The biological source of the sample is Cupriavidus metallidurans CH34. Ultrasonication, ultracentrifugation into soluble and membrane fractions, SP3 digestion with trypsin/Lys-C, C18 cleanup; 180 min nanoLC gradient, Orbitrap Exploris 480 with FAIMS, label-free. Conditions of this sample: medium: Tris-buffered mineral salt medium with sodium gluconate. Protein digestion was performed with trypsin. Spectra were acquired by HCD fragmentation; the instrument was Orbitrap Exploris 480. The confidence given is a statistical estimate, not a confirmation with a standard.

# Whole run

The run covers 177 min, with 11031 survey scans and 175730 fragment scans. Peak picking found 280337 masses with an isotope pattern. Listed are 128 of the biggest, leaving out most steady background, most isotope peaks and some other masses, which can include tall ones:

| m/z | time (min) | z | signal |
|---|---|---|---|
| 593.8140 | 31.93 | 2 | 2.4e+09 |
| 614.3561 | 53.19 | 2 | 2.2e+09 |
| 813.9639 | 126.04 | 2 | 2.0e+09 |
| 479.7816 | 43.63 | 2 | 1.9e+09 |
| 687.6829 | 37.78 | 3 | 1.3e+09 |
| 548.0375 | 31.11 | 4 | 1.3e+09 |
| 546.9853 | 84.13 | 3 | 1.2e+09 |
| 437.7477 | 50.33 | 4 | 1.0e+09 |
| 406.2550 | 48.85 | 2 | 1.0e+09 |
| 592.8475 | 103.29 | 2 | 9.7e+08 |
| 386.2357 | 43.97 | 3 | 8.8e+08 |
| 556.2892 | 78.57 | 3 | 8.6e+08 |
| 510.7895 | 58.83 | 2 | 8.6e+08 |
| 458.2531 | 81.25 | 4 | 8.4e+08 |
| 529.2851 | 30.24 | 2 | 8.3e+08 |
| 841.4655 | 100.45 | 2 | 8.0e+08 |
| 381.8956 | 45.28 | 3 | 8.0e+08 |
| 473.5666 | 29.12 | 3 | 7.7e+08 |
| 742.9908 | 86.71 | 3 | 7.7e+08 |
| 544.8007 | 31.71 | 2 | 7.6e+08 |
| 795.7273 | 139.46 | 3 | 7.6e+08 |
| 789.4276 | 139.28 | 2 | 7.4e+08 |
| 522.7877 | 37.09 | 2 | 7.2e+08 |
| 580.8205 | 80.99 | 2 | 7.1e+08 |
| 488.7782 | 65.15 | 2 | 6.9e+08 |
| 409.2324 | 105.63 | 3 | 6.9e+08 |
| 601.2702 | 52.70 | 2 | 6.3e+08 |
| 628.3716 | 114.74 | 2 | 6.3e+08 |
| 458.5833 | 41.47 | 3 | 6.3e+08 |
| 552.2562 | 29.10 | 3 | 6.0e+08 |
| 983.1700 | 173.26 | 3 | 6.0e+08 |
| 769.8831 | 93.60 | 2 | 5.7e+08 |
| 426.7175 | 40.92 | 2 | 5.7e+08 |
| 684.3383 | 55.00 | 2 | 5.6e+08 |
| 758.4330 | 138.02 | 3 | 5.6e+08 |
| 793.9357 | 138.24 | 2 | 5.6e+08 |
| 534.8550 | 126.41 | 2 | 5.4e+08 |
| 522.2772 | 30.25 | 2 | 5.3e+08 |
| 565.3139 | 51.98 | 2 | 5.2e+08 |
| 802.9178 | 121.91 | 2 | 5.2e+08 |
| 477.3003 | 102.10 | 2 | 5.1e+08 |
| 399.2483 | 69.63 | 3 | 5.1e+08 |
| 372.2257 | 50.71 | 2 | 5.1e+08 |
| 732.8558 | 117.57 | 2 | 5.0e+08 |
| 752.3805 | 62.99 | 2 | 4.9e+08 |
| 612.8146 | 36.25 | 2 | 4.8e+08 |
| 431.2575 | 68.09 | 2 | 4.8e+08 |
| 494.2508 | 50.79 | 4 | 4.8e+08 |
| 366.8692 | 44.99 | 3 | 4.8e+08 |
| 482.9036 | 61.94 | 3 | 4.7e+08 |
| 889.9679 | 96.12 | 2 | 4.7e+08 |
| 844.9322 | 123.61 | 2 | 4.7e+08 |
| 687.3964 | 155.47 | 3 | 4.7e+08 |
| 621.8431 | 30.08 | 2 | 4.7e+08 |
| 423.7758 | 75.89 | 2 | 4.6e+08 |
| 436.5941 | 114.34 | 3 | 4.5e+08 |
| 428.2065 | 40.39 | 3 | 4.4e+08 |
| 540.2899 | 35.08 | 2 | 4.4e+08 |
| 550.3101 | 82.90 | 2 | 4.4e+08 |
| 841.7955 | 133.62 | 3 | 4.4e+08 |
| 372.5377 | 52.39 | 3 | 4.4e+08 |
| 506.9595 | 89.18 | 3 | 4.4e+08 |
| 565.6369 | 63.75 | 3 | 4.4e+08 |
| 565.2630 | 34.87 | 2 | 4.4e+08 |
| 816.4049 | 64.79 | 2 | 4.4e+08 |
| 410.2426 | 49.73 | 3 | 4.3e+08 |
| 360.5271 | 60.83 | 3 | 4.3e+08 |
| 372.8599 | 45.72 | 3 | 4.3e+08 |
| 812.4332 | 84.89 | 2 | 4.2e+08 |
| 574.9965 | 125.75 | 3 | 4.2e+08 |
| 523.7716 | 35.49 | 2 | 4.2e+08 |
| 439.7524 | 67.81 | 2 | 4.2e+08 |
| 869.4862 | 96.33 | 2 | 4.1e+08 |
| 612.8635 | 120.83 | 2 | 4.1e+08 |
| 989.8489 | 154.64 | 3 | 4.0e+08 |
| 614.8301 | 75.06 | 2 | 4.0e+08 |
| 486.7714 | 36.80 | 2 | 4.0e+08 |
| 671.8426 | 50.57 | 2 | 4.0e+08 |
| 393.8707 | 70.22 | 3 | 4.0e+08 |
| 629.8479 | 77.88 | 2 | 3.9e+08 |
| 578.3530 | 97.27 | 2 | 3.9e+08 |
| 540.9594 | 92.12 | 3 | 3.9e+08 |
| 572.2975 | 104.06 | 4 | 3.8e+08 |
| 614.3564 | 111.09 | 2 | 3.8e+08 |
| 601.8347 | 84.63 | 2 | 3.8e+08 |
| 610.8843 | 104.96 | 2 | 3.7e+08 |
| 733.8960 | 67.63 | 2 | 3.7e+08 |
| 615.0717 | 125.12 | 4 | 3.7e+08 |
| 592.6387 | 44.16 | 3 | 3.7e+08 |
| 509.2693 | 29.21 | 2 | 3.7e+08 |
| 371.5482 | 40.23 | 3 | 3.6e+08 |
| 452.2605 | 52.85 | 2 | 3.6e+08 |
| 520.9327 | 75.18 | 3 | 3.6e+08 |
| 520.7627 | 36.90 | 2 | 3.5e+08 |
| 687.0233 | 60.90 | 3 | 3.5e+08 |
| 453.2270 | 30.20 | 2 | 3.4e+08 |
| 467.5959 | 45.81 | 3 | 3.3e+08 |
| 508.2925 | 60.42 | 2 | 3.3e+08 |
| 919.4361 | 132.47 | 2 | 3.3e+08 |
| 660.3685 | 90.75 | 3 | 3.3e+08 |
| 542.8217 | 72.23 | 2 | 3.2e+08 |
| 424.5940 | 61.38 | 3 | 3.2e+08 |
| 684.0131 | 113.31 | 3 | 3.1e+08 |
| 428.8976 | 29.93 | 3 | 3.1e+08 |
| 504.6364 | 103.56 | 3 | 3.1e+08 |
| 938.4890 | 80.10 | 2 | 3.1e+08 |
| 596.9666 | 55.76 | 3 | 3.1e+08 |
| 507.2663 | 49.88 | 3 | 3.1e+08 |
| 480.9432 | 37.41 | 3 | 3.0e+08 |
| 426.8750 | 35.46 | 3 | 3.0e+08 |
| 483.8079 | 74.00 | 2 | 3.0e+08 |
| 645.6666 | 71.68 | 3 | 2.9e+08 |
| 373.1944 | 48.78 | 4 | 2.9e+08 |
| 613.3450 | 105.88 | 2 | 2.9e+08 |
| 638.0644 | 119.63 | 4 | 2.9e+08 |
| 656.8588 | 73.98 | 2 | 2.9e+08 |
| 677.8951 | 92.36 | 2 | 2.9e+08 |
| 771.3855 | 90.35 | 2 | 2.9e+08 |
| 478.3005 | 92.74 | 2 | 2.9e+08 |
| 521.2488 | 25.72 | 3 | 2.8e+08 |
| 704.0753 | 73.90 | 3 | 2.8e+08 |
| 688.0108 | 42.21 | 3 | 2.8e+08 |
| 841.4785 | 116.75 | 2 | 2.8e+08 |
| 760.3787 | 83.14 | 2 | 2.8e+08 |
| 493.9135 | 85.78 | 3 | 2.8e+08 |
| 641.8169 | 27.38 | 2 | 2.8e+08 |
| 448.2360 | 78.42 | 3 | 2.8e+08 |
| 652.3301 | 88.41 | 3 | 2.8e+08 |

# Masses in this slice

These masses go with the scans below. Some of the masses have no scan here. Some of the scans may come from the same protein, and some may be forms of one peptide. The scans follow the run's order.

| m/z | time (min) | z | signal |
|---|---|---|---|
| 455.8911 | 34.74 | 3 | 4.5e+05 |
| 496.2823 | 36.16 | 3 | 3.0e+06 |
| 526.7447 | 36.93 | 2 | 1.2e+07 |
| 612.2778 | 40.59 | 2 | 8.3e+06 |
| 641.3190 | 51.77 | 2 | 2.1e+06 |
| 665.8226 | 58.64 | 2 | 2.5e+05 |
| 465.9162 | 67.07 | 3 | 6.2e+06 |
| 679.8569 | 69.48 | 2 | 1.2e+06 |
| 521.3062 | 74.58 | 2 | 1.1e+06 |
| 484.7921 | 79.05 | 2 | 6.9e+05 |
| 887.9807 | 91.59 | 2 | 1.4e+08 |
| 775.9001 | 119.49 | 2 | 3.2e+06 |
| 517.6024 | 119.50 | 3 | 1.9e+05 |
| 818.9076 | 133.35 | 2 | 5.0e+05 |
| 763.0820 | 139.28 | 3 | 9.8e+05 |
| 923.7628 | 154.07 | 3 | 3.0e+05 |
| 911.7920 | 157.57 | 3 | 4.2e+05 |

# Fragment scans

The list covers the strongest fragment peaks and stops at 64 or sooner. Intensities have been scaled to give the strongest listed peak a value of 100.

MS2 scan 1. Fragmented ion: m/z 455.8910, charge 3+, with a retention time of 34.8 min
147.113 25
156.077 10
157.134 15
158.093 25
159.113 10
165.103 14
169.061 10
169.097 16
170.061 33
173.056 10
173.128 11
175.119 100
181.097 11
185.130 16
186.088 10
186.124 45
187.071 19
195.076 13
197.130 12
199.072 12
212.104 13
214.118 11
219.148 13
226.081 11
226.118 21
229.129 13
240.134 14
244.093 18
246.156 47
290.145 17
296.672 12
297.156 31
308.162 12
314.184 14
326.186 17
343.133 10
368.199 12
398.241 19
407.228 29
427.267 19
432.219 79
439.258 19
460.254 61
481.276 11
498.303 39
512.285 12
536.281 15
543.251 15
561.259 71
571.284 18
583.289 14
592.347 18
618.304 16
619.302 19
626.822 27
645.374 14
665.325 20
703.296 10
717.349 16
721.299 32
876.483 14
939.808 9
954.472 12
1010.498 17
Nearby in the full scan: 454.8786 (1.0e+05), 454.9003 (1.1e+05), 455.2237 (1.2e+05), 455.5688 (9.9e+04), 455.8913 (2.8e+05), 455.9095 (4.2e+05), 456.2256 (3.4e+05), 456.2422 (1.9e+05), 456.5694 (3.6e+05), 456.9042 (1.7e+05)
Suggested sequence: (+57.02)-GAKIAFC(+57.02)EGEAR (prob. 60%); or GAK(+57.02)IAFC(+57.02)EGEAR (prob. 15%)
From: Thioesterase domain-containing protein (Rmet_0167, Q1LS23), if the peptide is right
Peak assignments for the first candidate: a2 158.09 | y1 175.12 | b2 186.09 | y2-NH3 229.13 | y2 246.16 | b3-NH3 297.16 | b3 314.18 | b4 427.27 | y4 432.22 | b5-NH3 481.28 | b5 498.30 | y5-H2O 543.25 | y5 561.26 | b6 645.37 | y6 721.30

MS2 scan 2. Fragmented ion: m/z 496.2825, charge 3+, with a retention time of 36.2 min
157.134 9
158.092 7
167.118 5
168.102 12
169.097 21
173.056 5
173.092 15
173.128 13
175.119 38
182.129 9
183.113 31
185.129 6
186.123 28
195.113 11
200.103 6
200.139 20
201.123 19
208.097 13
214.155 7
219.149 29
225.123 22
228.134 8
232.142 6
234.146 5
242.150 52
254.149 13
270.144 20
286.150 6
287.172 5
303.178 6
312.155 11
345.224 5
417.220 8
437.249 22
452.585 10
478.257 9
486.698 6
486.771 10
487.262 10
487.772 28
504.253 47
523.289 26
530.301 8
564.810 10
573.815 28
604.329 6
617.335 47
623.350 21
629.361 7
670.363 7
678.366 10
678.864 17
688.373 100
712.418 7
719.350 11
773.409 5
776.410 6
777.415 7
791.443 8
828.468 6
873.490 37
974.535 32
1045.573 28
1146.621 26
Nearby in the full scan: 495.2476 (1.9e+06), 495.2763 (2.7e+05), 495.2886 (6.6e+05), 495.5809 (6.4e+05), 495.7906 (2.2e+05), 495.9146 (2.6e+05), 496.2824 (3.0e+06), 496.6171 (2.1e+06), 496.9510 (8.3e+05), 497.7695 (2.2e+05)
Suggested sequence: unknown

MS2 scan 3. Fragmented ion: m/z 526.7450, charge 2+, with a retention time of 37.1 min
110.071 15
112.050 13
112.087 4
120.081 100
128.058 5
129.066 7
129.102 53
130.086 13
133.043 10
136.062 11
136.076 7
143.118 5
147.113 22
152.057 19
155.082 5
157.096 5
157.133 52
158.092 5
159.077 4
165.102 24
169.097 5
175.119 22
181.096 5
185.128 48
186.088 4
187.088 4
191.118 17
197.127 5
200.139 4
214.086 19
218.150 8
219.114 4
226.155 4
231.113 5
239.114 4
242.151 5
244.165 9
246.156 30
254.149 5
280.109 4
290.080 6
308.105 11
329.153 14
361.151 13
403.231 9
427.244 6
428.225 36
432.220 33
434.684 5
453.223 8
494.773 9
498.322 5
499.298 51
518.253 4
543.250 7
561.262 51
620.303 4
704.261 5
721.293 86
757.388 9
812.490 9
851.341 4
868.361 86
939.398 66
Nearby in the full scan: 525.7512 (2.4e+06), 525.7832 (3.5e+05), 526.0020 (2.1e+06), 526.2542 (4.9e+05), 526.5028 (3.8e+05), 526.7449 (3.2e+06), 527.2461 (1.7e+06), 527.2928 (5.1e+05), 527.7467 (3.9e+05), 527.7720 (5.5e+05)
Suggested sequence: IAFC(+57.02)EGEAR (prob. 99%)
From: Thioesterase domain-containing protein (Rmet_0167, Q1LS23)
Peak assignments: R-NH3 immonium 112.09 | F immonium 120.08 | C(cam) immonium 133.04 | a2 157.13 | y1-NH3 158.09 | y1 175.12 | b2 185.13 | int(AF-CO) 191.12 | int(AF) 219.11 | y2 246.16 | int(FC(+57.02)-CO) 280.11 | int(C(+57.02)E) 290.08 | int(FC(+57.02)) 308.11 | y6(2+) 361.15 | y4 432.22 | y7(2+) 434.68 | y5-H2O 543.25 | y5 561.26 | y6-NH3 704.26 | y6 721.29 | y7-NH3 851.34 | y7 868.36 | y8 939.40

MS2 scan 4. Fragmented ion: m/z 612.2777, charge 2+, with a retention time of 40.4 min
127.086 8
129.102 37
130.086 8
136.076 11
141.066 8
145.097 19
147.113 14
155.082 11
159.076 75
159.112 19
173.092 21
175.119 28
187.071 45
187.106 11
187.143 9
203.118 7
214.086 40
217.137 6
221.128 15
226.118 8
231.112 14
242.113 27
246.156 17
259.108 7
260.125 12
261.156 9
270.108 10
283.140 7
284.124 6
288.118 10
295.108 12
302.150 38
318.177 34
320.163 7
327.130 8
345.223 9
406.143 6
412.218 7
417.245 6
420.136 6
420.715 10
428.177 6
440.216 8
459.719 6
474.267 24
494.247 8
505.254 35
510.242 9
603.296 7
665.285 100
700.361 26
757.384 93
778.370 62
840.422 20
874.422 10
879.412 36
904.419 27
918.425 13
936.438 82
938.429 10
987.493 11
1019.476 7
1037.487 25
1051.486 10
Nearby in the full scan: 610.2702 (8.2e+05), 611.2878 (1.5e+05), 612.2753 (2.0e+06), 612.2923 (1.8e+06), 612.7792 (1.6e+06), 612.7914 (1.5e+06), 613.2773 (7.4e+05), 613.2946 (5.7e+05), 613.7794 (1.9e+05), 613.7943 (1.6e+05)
Suggested sequence: DATGTLC(+57.02)C(+57.02)VAR (prob. 99%)
From: Thioesterase domain-containing protein (Rmet_0167, Q1LS23)
Peak assignments: a2 159.08 | y1 175.12 | b2 187.07 | y2 246.16 | a3 260.13 | b3-H2O 270.11 | b3 288.12 | b4-H2O 327.13 | y3 345.22 | int(C(+57.02)C(+57.02)V) 420.14 | b5-H2O 428.18 | y7(2+) 440.22 | y8-H2O(2+) 459.72 | y4 505.25 | y9-H2O(2+) 510.24 | y5 665.29 | y6 778.37 | y7 879.41 | y8-H2O 918.43 | y8 936.44 | y9-H2O 1019.48 | y9 1037.49
Another precursor seems to contribute: ATFM(+15.99)GPEGVGNK, 2+, precursor 612.29. Ions: y1 147.11 | b2 173.09 | y2 261.16 | y3 318.18 | b3 320.16 | y4 417.25 | y5 474.27 | y7 700.36 | y8 757.38 | y9 904.42 | y10 1051.49

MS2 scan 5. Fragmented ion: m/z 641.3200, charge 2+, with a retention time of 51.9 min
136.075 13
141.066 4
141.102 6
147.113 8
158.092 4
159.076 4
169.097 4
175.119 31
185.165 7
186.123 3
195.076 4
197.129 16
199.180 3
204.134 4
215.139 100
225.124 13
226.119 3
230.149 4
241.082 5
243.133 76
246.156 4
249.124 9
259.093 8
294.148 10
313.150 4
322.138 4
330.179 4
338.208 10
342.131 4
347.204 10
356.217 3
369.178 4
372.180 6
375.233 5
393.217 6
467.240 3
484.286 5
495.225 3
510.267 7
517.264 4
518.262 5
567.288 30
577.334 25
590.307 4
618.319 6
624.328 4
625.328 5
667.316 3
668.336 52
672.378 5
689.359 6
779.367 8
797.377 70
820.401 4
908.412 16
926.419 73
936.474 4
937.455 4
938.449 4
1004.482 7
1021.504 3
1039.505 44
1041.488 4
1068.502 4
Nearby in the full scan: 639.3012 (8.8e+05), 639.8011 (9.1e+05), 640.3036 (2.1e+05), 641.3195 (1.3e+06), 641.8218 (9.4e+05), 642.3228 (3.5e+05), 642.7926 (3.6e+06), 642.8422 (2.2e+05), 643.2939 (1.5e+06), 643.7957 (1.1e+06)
Suggested sequence: ELLEETGYTAR (prob. 99%)
From: GDP-mannose pyrophosphatase (Rmet_0942, Q1LPU8)
Peak assignments: Y immonium 136.08 | int(TG-H2O) 141.07 | y1-NH3 158.09 | int(TG) 159.08 | y1 175.12 | a2 215.14 | b2-H2O 225.12 | int(EE-H2O) 241.08 | b2 243.13 | y2 246.16 | int(EE) 259.09 | int(TGY) 322.14 | y3-NH3 330.18 | b3-H2O 338.21 | y3 347.20 | b3 356.22 | y4 510.27 | y5 567.29 | y6 668.34 | y7-H2O 779.37 | y7 797.38 | y8-H2O 908.41 | y8 926.42 | y9-H2O 1021.50 | y9 1039.51

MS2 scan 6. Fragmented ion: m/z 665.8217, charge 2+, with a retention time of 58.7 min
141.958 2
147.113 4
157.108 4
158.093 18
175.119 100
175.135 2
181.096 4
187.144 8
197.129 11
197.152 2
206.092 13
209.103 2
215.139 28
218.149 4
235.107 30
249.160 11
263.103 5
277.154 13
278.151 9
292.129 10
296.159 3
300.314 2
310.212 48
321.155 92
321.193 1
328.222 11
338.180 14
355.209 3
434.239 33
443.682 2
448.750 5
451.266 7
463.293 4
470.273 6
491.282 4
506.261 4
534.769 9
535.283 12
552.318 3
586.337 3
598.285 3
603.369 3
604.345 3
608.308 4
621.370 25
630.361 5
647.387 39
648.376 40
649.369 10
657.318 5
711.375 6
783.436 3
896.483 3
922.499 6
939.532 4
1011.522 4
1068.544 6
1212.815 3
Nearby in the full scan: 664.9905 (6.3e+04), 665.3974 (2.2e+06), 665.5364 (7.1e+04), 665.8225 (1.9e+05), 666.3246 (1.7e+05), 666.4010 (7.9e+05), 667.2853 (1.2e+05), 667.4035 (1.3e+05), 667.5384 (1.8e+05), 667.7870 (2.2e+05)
Suggested sequence: not identified

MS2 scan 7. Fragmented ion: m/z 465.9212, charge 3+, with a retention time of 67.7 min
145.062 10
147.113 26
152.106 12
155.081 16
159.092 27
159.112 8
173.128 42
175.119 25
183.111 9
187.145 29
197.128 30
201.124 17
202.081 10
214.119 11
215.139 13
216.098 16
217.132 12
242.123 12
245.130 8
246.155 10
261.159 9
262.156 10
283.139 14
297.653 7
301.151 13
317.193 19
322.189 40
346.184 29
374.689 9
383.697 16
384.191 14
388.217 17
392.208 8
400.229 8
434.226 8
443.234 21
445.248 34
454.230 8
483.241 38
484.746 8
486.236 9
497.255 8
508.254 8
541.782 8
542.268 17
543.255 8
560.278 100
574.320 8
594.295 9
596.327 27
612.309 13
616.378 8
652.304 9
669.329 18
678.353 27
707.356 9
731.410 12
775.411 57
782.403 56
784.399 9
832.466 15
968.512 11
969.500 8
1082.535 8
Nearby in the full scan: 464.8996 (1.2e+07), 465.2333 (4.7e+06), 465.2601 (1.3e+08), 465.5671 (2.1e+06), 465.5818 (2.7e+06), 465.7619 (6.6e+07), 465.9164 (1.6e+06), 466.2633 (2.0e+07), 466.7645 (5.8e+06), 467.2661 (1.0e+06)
Suggested sequence: LTVNSVWLHGGGR (prob. 99%)
From: Regulatory protein, RpfE type (Rmet_1039, Q1LPK1)
Peak assignments: W immonium 159.09 | y1 175.12 | a2 187.15 | b2-H2O 197.13 | b2 215.14 | y5(2+) 242.12 | int(VNS-H2O) 283.14 | int(VNS) 301.15 | y4 346.18 | y5 483.24 | y10(2+) 541.78 | y6 596.33 | y7 782.40 | y9 968.51 | y10 1082.54

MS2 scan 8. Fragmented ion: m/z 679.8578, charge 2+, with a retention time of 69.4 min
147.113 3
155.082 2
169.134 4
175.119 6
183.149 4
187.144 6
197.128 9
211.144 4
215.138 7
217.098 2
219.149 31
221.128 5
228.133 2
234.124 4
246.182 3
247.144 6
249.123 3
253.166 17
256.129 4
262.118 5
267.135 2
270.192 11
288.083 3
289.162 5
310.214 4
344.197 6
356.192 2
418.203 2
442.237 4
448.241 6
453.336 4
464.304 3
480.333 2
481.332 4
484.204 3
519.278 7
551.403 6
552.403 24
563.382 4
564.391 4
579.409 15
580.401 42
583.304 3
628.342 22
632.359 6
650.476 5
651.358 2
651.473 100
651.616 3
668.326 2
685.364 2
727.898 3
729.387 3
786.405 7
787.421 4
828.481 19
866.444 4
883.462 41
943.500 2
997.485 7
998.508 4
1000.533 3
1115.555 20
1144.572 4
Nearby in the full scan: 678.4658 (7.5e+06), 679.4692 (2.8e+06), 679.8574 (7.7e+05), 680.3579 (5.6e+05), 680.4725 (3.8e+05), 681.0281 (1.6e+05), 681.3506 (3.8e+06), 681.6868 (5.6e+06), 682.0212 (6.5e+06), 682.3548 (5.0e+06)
Suggested sequence: LTFNPGTPIENR (prob. 99%)
From: ABC transporter-related protein (Rmet_1209, Q1LP31)
Peak assignments: y1 175.12 | a2 187.14 | b2-H2O 197.13 | b2 215.14 | int(PGT) 256.13 | y2 289.16 | b3-H2O 344.20 | y6-H2O(2+) 356.19 | y3 418.20 | y8(2+) 442.24 | y5 628.34 | y6 729.39 | y7 786.41 | y8 883.46 | y10 1144.57

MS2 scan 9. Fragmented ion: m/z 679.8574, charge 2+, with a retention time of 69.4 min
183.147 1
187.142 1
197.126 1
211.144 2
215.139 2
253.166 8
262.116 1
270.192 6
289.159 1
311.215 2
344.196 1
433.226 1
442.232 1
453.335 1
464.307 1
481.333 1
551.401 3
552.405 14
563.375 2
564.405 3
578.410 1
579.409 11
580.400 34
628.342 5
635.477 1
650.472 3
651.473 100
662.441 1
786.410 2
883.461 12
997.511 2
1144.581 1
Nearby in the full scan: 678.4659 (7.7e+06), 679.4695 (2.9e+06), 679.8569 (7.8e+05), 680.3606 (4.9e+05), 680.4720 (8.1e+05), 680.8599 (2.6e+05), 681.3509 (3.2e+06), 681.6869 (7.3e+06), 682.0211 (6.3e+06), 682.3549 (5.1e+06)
Same precursor as scan 8 and at about the same time. The peaks in common include scan 8's b2, y2, y5, y7, y8, y8(2+) and y10.
Suggested sequence: LTFNPGTPIENR (prob. 90%)
From: ABC transporter-related protein (Rmet_1209, Q1LP31)
Peak assignments: a2 187.14 | b2-H2O 197.13 | b2 215.14 | y2 289.16 | b3-H2O 344.20 | y8-H2O(2+) 433.23 | y8(2+) 442.23 | y5 628.34 | y7 786.41 | y8 883.46 | y9 997.51 | y10 1144.58

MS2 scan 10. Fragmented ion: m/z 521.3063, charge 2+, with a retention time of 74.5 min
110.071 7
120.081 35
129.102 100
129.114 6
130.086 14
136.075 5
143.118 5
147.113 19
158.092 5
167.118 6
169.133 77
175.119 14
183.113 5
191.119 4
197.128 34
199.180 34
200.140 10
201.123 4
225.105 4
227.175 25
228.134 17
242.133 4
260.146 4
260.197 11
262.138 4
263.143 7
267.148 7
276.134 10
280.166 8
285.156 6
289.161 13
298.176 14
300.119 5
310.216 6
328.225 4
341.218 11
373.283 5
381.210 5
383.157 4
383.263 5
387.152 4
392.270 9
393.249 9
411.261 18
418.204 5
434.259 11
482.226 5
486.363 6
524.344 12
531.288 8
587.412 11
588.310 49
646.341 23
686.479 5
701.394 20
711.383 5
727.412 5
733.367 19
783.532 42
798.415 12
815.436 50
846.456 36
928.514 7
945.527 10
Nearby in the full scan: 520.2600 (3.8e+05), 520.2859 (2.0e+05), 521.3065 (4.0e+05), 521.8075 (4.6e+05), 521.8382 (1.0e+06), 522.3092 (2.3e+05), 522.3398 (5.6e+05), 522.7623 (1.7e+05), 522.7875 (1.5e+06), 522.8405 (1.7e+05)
Suggested sequence: LLNLGLENR (prob. 99%)
From: ABC transporter-related protein (Rmet_1209, Q1LP31)
Peak assignments: R immonium 129.11 | y1-NH3 158.09 | y1 175.12 | a2 199.18 | b2 227.18 | int(NLG) 285.16 | y2 289.16 | b3 341.22 | y3 418.20 | y4 531.29 | y5 588.31 | y6 701.39 | y7-NH3 798.42 | y7 815.44 | y8 928.51
Another precursor seems to contribute: KMPVTILLK, 2+, precursor 521.84. Ions: y1 147.11 | y2 260.20 | y3 373.28 | y4 486.36 | y5 587.41 | y6 686.48 | y7 783.53

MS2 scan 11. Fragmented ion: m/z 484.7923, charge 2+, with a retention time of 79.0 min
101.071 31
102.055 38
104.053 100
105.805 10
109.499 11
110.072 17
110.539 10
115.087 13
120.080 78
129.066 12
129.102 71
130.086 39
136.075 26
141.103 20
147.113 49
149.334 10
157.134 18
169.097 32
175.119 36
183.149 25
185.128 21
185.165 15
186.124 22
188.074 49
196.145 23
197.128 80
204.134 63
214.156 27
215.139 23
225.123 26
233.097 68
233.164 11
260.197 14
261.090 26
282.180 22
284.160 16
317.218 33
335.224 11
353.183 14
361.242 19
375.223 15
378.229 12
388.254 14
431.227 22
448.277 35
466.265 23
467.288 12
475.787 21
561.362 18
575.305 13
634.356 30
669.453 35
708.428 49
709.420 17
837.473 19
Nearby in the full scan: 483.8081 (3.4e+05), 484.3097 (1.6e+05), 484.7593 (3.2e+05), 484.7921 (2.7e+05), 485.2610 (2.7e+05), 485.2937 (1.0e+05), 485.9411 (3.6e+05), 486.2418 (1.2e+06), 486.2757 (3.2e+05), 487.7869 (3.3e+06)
Suggested sequence: QLELPALGK (prob. 85%)
From: Regulatory protein, RpfE type (Rmet_1039, Q1LPK1)
Peak assignments: a1 101.07 | E immonium 102.06 | y1-H2O 129.10 | y1-NH3 130.09 | y1 147.11 | y2-H2O 186.12 | y2 204.13 | a2 214.16 | b2-NH3 225.12 | int(LPA) 282.18 | y3 317.22 | b3-H2O 353.18 | y4 388.25 | b4-H2O 466.27 | prec-H2O(2+) 475.79 | b6-H2O 634.36 | y7-H2O 709.42
Another precursor seems to contribute: MEFLSTIK, 2+, precursor 484.76. Ions: y2 260.20 | b2 261.09 | y3 361.24 | y4 448.28 | y5 561.36 | y6 708.43 | y7 837.47

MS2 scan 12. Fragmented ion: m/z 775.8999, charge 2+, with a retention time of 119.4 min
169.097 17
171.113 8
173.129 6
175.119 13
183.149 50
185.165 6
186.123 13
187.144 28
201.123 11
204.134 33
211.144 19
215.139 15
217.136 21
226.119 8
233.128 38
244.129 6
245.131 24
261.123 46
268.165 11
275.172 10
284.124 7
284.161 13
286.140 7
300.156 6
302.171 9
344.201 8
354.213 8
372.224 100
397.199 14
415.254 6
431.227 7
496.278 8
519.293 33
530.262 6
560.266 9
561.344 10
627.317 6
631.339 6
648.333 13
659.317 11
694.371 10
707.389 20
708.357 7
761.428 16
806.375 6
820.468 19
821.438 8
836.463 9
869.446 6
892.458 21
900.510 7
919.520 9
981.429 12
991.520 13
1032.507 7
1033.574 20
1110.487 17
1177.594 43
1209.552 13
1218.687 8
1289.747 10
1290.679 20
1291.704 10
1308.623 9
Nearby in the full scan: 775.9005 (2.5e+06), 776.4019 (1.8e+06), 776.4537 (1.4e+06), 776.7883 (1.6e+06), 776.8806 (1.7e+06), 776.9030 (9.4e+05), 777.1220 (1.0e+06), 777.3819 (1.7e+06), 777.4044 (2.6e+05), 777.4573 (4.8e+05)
Suggested sequence: YPIGEVMLEFPAGK (prob. 99%)
From: GDP-mannose pyrophosphatase (Rmet_0942, Q1LPU8)
Peak assignments: int(PA) 169.10 | int(IG) 171.11 | int(PI-CO) 183.15 | y2-H2O 186.12 | y2 204.13 | int(PI) 211.14 | int(ML-CO) 217.14 | int(PAG) 226.12 | a2 233.13 | int(ML) 245.13 | b2 261.12 | int(PIG) 268.17 | y3 275.17 | int(GEV) 286.14 | int(IGE) 300.16 | int(VML) 344.20 | y4-H2O 354.21 | y4 372.22 | b4 431.23 | int(PIGEV) 496.28 | y5 519.29 | b5 560.27 | int(PIGEVM) 627.32 | y6 648.33 | y13(2+) 694.37 | y7 761.43 | y8 892.46 | y9 991.52 | b9 1032.51 | y11 1177.59 | y12 1290.68

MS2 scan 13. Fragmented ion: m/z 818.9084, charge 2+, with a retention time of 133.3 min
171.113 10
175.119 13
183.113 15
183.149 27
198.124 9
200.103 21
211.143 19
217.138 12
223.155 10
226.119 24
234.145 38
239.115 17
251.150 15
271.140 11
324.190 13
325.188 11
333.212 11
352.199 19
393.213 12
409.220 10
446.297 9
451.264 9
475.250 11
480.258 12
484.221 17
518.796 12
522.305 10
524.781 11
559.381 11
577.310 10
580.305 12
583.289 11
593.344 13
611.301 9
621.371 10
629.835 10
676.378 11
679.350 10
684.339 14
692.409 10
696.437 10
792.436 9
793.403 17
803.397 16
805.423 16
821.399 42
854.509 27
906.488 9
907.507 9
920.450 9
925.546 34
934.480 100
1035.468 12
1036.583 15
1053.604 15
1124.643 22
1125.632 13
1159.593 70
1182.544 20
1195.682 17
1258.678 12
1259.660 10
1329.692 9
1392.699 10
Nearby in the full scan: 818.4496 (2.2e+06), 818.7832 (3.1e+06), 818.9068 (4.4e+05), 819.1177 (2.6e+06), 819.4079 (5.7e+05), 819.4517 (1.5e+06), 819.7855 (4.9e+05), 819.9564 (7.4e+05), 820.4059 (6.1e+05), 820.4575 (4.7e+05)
Suggested sequence: MIPLFDDGTVLMER (prob. 90%)
From: GDP-mannose pyrophosphatase (Rmet_0942, Q1LPU8)
Peak assignments: y1 175.12 | a2 217.14 | y7 805.42 | y8 920.45 | y9 1035.47 | y10 1182.54

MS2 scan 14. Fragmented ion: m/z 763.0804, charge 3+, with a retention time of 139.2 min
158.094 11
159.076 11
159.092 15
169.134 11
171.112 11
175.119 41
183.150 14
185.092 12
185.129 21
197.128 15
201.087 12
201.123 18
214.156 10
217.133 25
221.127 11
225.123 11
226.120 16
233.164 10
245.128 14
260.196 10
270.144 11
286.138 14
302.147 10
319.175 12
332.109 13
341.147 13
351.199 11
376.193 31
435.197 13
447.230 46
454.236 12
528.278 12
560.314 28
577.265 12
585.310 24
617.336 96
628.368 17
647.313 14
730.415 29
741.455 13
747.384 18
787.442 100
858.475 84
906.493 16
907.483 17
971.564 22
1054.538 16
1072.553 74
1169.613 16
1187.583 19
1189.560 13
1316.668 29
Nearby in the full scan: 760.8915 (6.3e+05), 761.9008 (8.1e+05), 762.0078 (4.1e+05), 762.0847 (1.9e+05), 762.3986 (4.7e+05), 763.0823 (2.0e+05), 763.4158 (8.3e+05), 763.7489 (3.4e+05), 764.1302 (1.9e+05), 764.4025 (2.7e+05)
Suggested sequence: KLADTVLTDDPFLAGLGLAGGSR (prob. 99%)
From: Regulatory protein, RpfE type (Rmet_1039, Q1LPK1)
Peak assignments: y1-NH3 158.09 | int(GL) 171.11 | y1 175.12 | int(LA) 185.13 | int(TV) 201.12 | y2-NH3 245.13 | y3-NH3 302.15 | y3 319.18 | int(TDD) 332.11 | y4 376.19 | y5 447.23 | y6 560.31 | b11(2+) 585.31 | y7 617.34 | b6 628.37 | y8 730.42 | b7 741.46 | y9 787.44 | y10 858.48 | y11 971.56 | b10-H2O 1054.54 | b10 1072.55 | b11 1169.61 | b12 1316.67

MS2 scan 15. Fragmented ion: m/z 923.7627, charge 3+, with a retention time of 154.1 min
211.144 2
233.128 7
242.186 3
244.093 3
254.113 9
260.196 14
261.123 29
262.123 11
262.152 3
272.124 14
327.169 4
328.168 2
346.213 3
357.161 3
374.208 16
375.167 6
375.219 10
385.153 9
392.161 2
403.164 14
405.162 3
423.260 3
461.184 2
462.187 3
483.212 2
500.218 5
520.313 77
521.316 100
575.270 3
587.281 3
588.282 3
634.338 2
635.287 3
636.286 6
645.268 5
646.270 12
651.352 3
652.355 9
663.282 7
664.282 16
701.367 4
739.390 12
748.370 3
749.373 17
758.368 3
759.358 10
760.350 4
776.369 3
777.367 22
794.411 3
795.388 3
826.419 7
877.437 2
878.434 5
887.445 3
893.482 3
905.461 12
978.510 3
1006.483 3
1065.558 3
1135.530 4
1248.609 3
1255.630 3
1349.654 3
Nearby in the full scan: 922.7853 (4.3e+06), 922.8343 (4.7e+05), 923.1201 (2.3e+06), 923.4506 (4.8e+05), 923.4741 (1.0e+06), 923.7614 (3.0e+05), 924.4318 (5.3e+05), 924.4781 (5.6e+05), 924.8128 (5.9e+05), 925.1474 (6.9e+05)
Suggested sequence: VFQDPMAGTC(+57.02)EALTIEENMALAMAR (prob. 90%)
From: ABC transporter-related protein (Rmet_1209, Q1LP31)
Peak assignments: b5 587.28 | y8 877.44 | y9 1006.48 | y10 1135.53 | y11 1248.61 | y12 1349.65

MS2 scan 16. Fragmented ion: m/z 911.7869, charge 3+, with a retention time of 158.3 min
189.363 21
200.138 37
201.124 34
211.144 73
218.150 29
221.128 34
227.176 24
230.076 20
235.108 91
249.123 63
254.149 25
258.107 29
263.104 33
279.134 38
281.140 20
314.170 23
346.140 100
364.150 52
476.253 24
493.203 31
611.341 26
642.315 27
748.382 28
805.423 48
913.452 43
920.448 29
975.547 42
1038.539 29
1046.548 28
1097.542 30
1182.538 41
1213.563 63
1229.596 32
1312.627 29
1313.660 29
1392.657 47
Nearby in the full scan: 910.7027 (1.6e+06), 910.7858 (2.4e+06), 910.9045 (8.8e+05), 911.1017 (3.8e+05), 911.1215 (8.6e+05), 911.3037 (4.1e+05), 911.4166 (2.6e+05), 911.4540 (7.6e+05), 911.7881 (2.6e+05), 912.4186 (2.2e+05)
Against scan 13, this peptide measures about 1096.54 Da heavier. The peaks in common include scan 13's y7, y8 and y10.
Suggested sequence: EYVLHPGAVMMIPLFDDGTVLMER (prob. 90%)
From: GDP-mannose pyrophosphatase (Rmet_0942, Q1LPU8)
Peak assignments: b5 642.32 | y7 805.42 | y8 920.45 | b10 1097.54 | y10 1182.54 | y12 1392.66

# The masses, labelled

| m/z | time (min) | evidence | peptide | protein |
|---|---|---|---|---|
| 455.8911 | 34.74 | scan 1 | (+57.02)-GAKIAFC(+57.02)EGEAR (uncertain) | Thioesterase domain-containing protein (Q1LS23), if the peptide is right |
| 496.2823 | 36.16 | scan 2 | unassigned | - |
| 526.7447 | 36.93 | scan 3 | IAFC(+57.02)EGEAR | Thioesterase domain-containing protein (Q1LS23) |
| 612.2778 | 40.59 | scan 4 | DATGTLC(+57.02)C(+57.02)VAR | Thioesterase domain-containing protein (Q1LS23) |
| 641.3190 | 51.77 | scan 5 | ELLEETGYTAR | GDP-mannose pyrophosphatase (Q1LPU8) |
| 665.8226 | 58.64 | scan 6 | unassigned | - |
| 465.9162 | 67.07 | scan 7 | LTVNSVWLHGGGR | Regulatory protein, RpfE type (Q1LPK1) |
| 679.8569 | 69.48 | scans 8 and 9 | LTFNPGTPIENR | ABC transporter-related protein (Q1LP31) |
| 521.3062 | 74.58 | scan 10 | LLNLGLENR | ABC transporter-related protein (Q1LP31) |
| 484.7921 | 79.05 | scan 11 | QLELPALGK | Regulatory protein, RpfE type (Q1LPK1) |
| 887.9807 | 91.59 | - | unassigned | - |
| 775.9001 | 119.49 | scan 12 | YPIGEVMLEFPAGK | GDP-mannose pyrophosphatase (Q1LPU8) |
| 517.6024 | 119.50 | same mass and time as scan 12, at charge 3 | YPIGEVMLEFPAGK | GDP-mannose pyrophosphatase (Q1LPU8) |
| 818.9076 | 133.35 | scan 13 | MIPLFDDGTVLMER | GDP-mannose pyrophosphatase (Q1LPU8) |
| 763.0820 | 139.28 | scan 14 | KLADTVLTDDPFLAGLGLAGGSR | Regulatory protein, RpfE type (Q1LPK1) |
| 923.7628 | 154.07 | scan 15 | VFQDPMAGTC(+57.02)EALTIEENMALAMAR | ABC transporter-related protein (Q1LP31) |
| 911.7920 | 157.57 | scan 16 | EYVLHPGAVMMIPLFDDGTVLMER | GDP-mannose pyrophosphatase (Q1LPU8) |

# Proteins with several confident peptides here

- Scans 3 and 4: 2 peptides of Thioesterase domain-containing protein (Rmet_0167, Q1LS23). These scans cover residues 113-132 of its 144 residues. Scan 1 may belong here too.
- Scans 5, 12, 13 and 16: 4 peptides of GDP-mannose pyrophosphatase (Rmet_0942, Q1LPU8). These scans cover residues 51-74, 78-91 and 105-115 of its 211 residues.
- Scans 7, 11 and 14: 3 peptides of Regulatory protein, RpfE type (Rmet_1039, Q1LPK1). These scans cover residues 33-41, 224-236 and 242-264 of its 372 residues.
- Scans 8, 9, 10 and 15: 3 peptides of ABC transporter-related protein (Rmet_1209, Q1LP31). These scans cover residues 9-20, 85-109 and 133-141 of its 264 residues.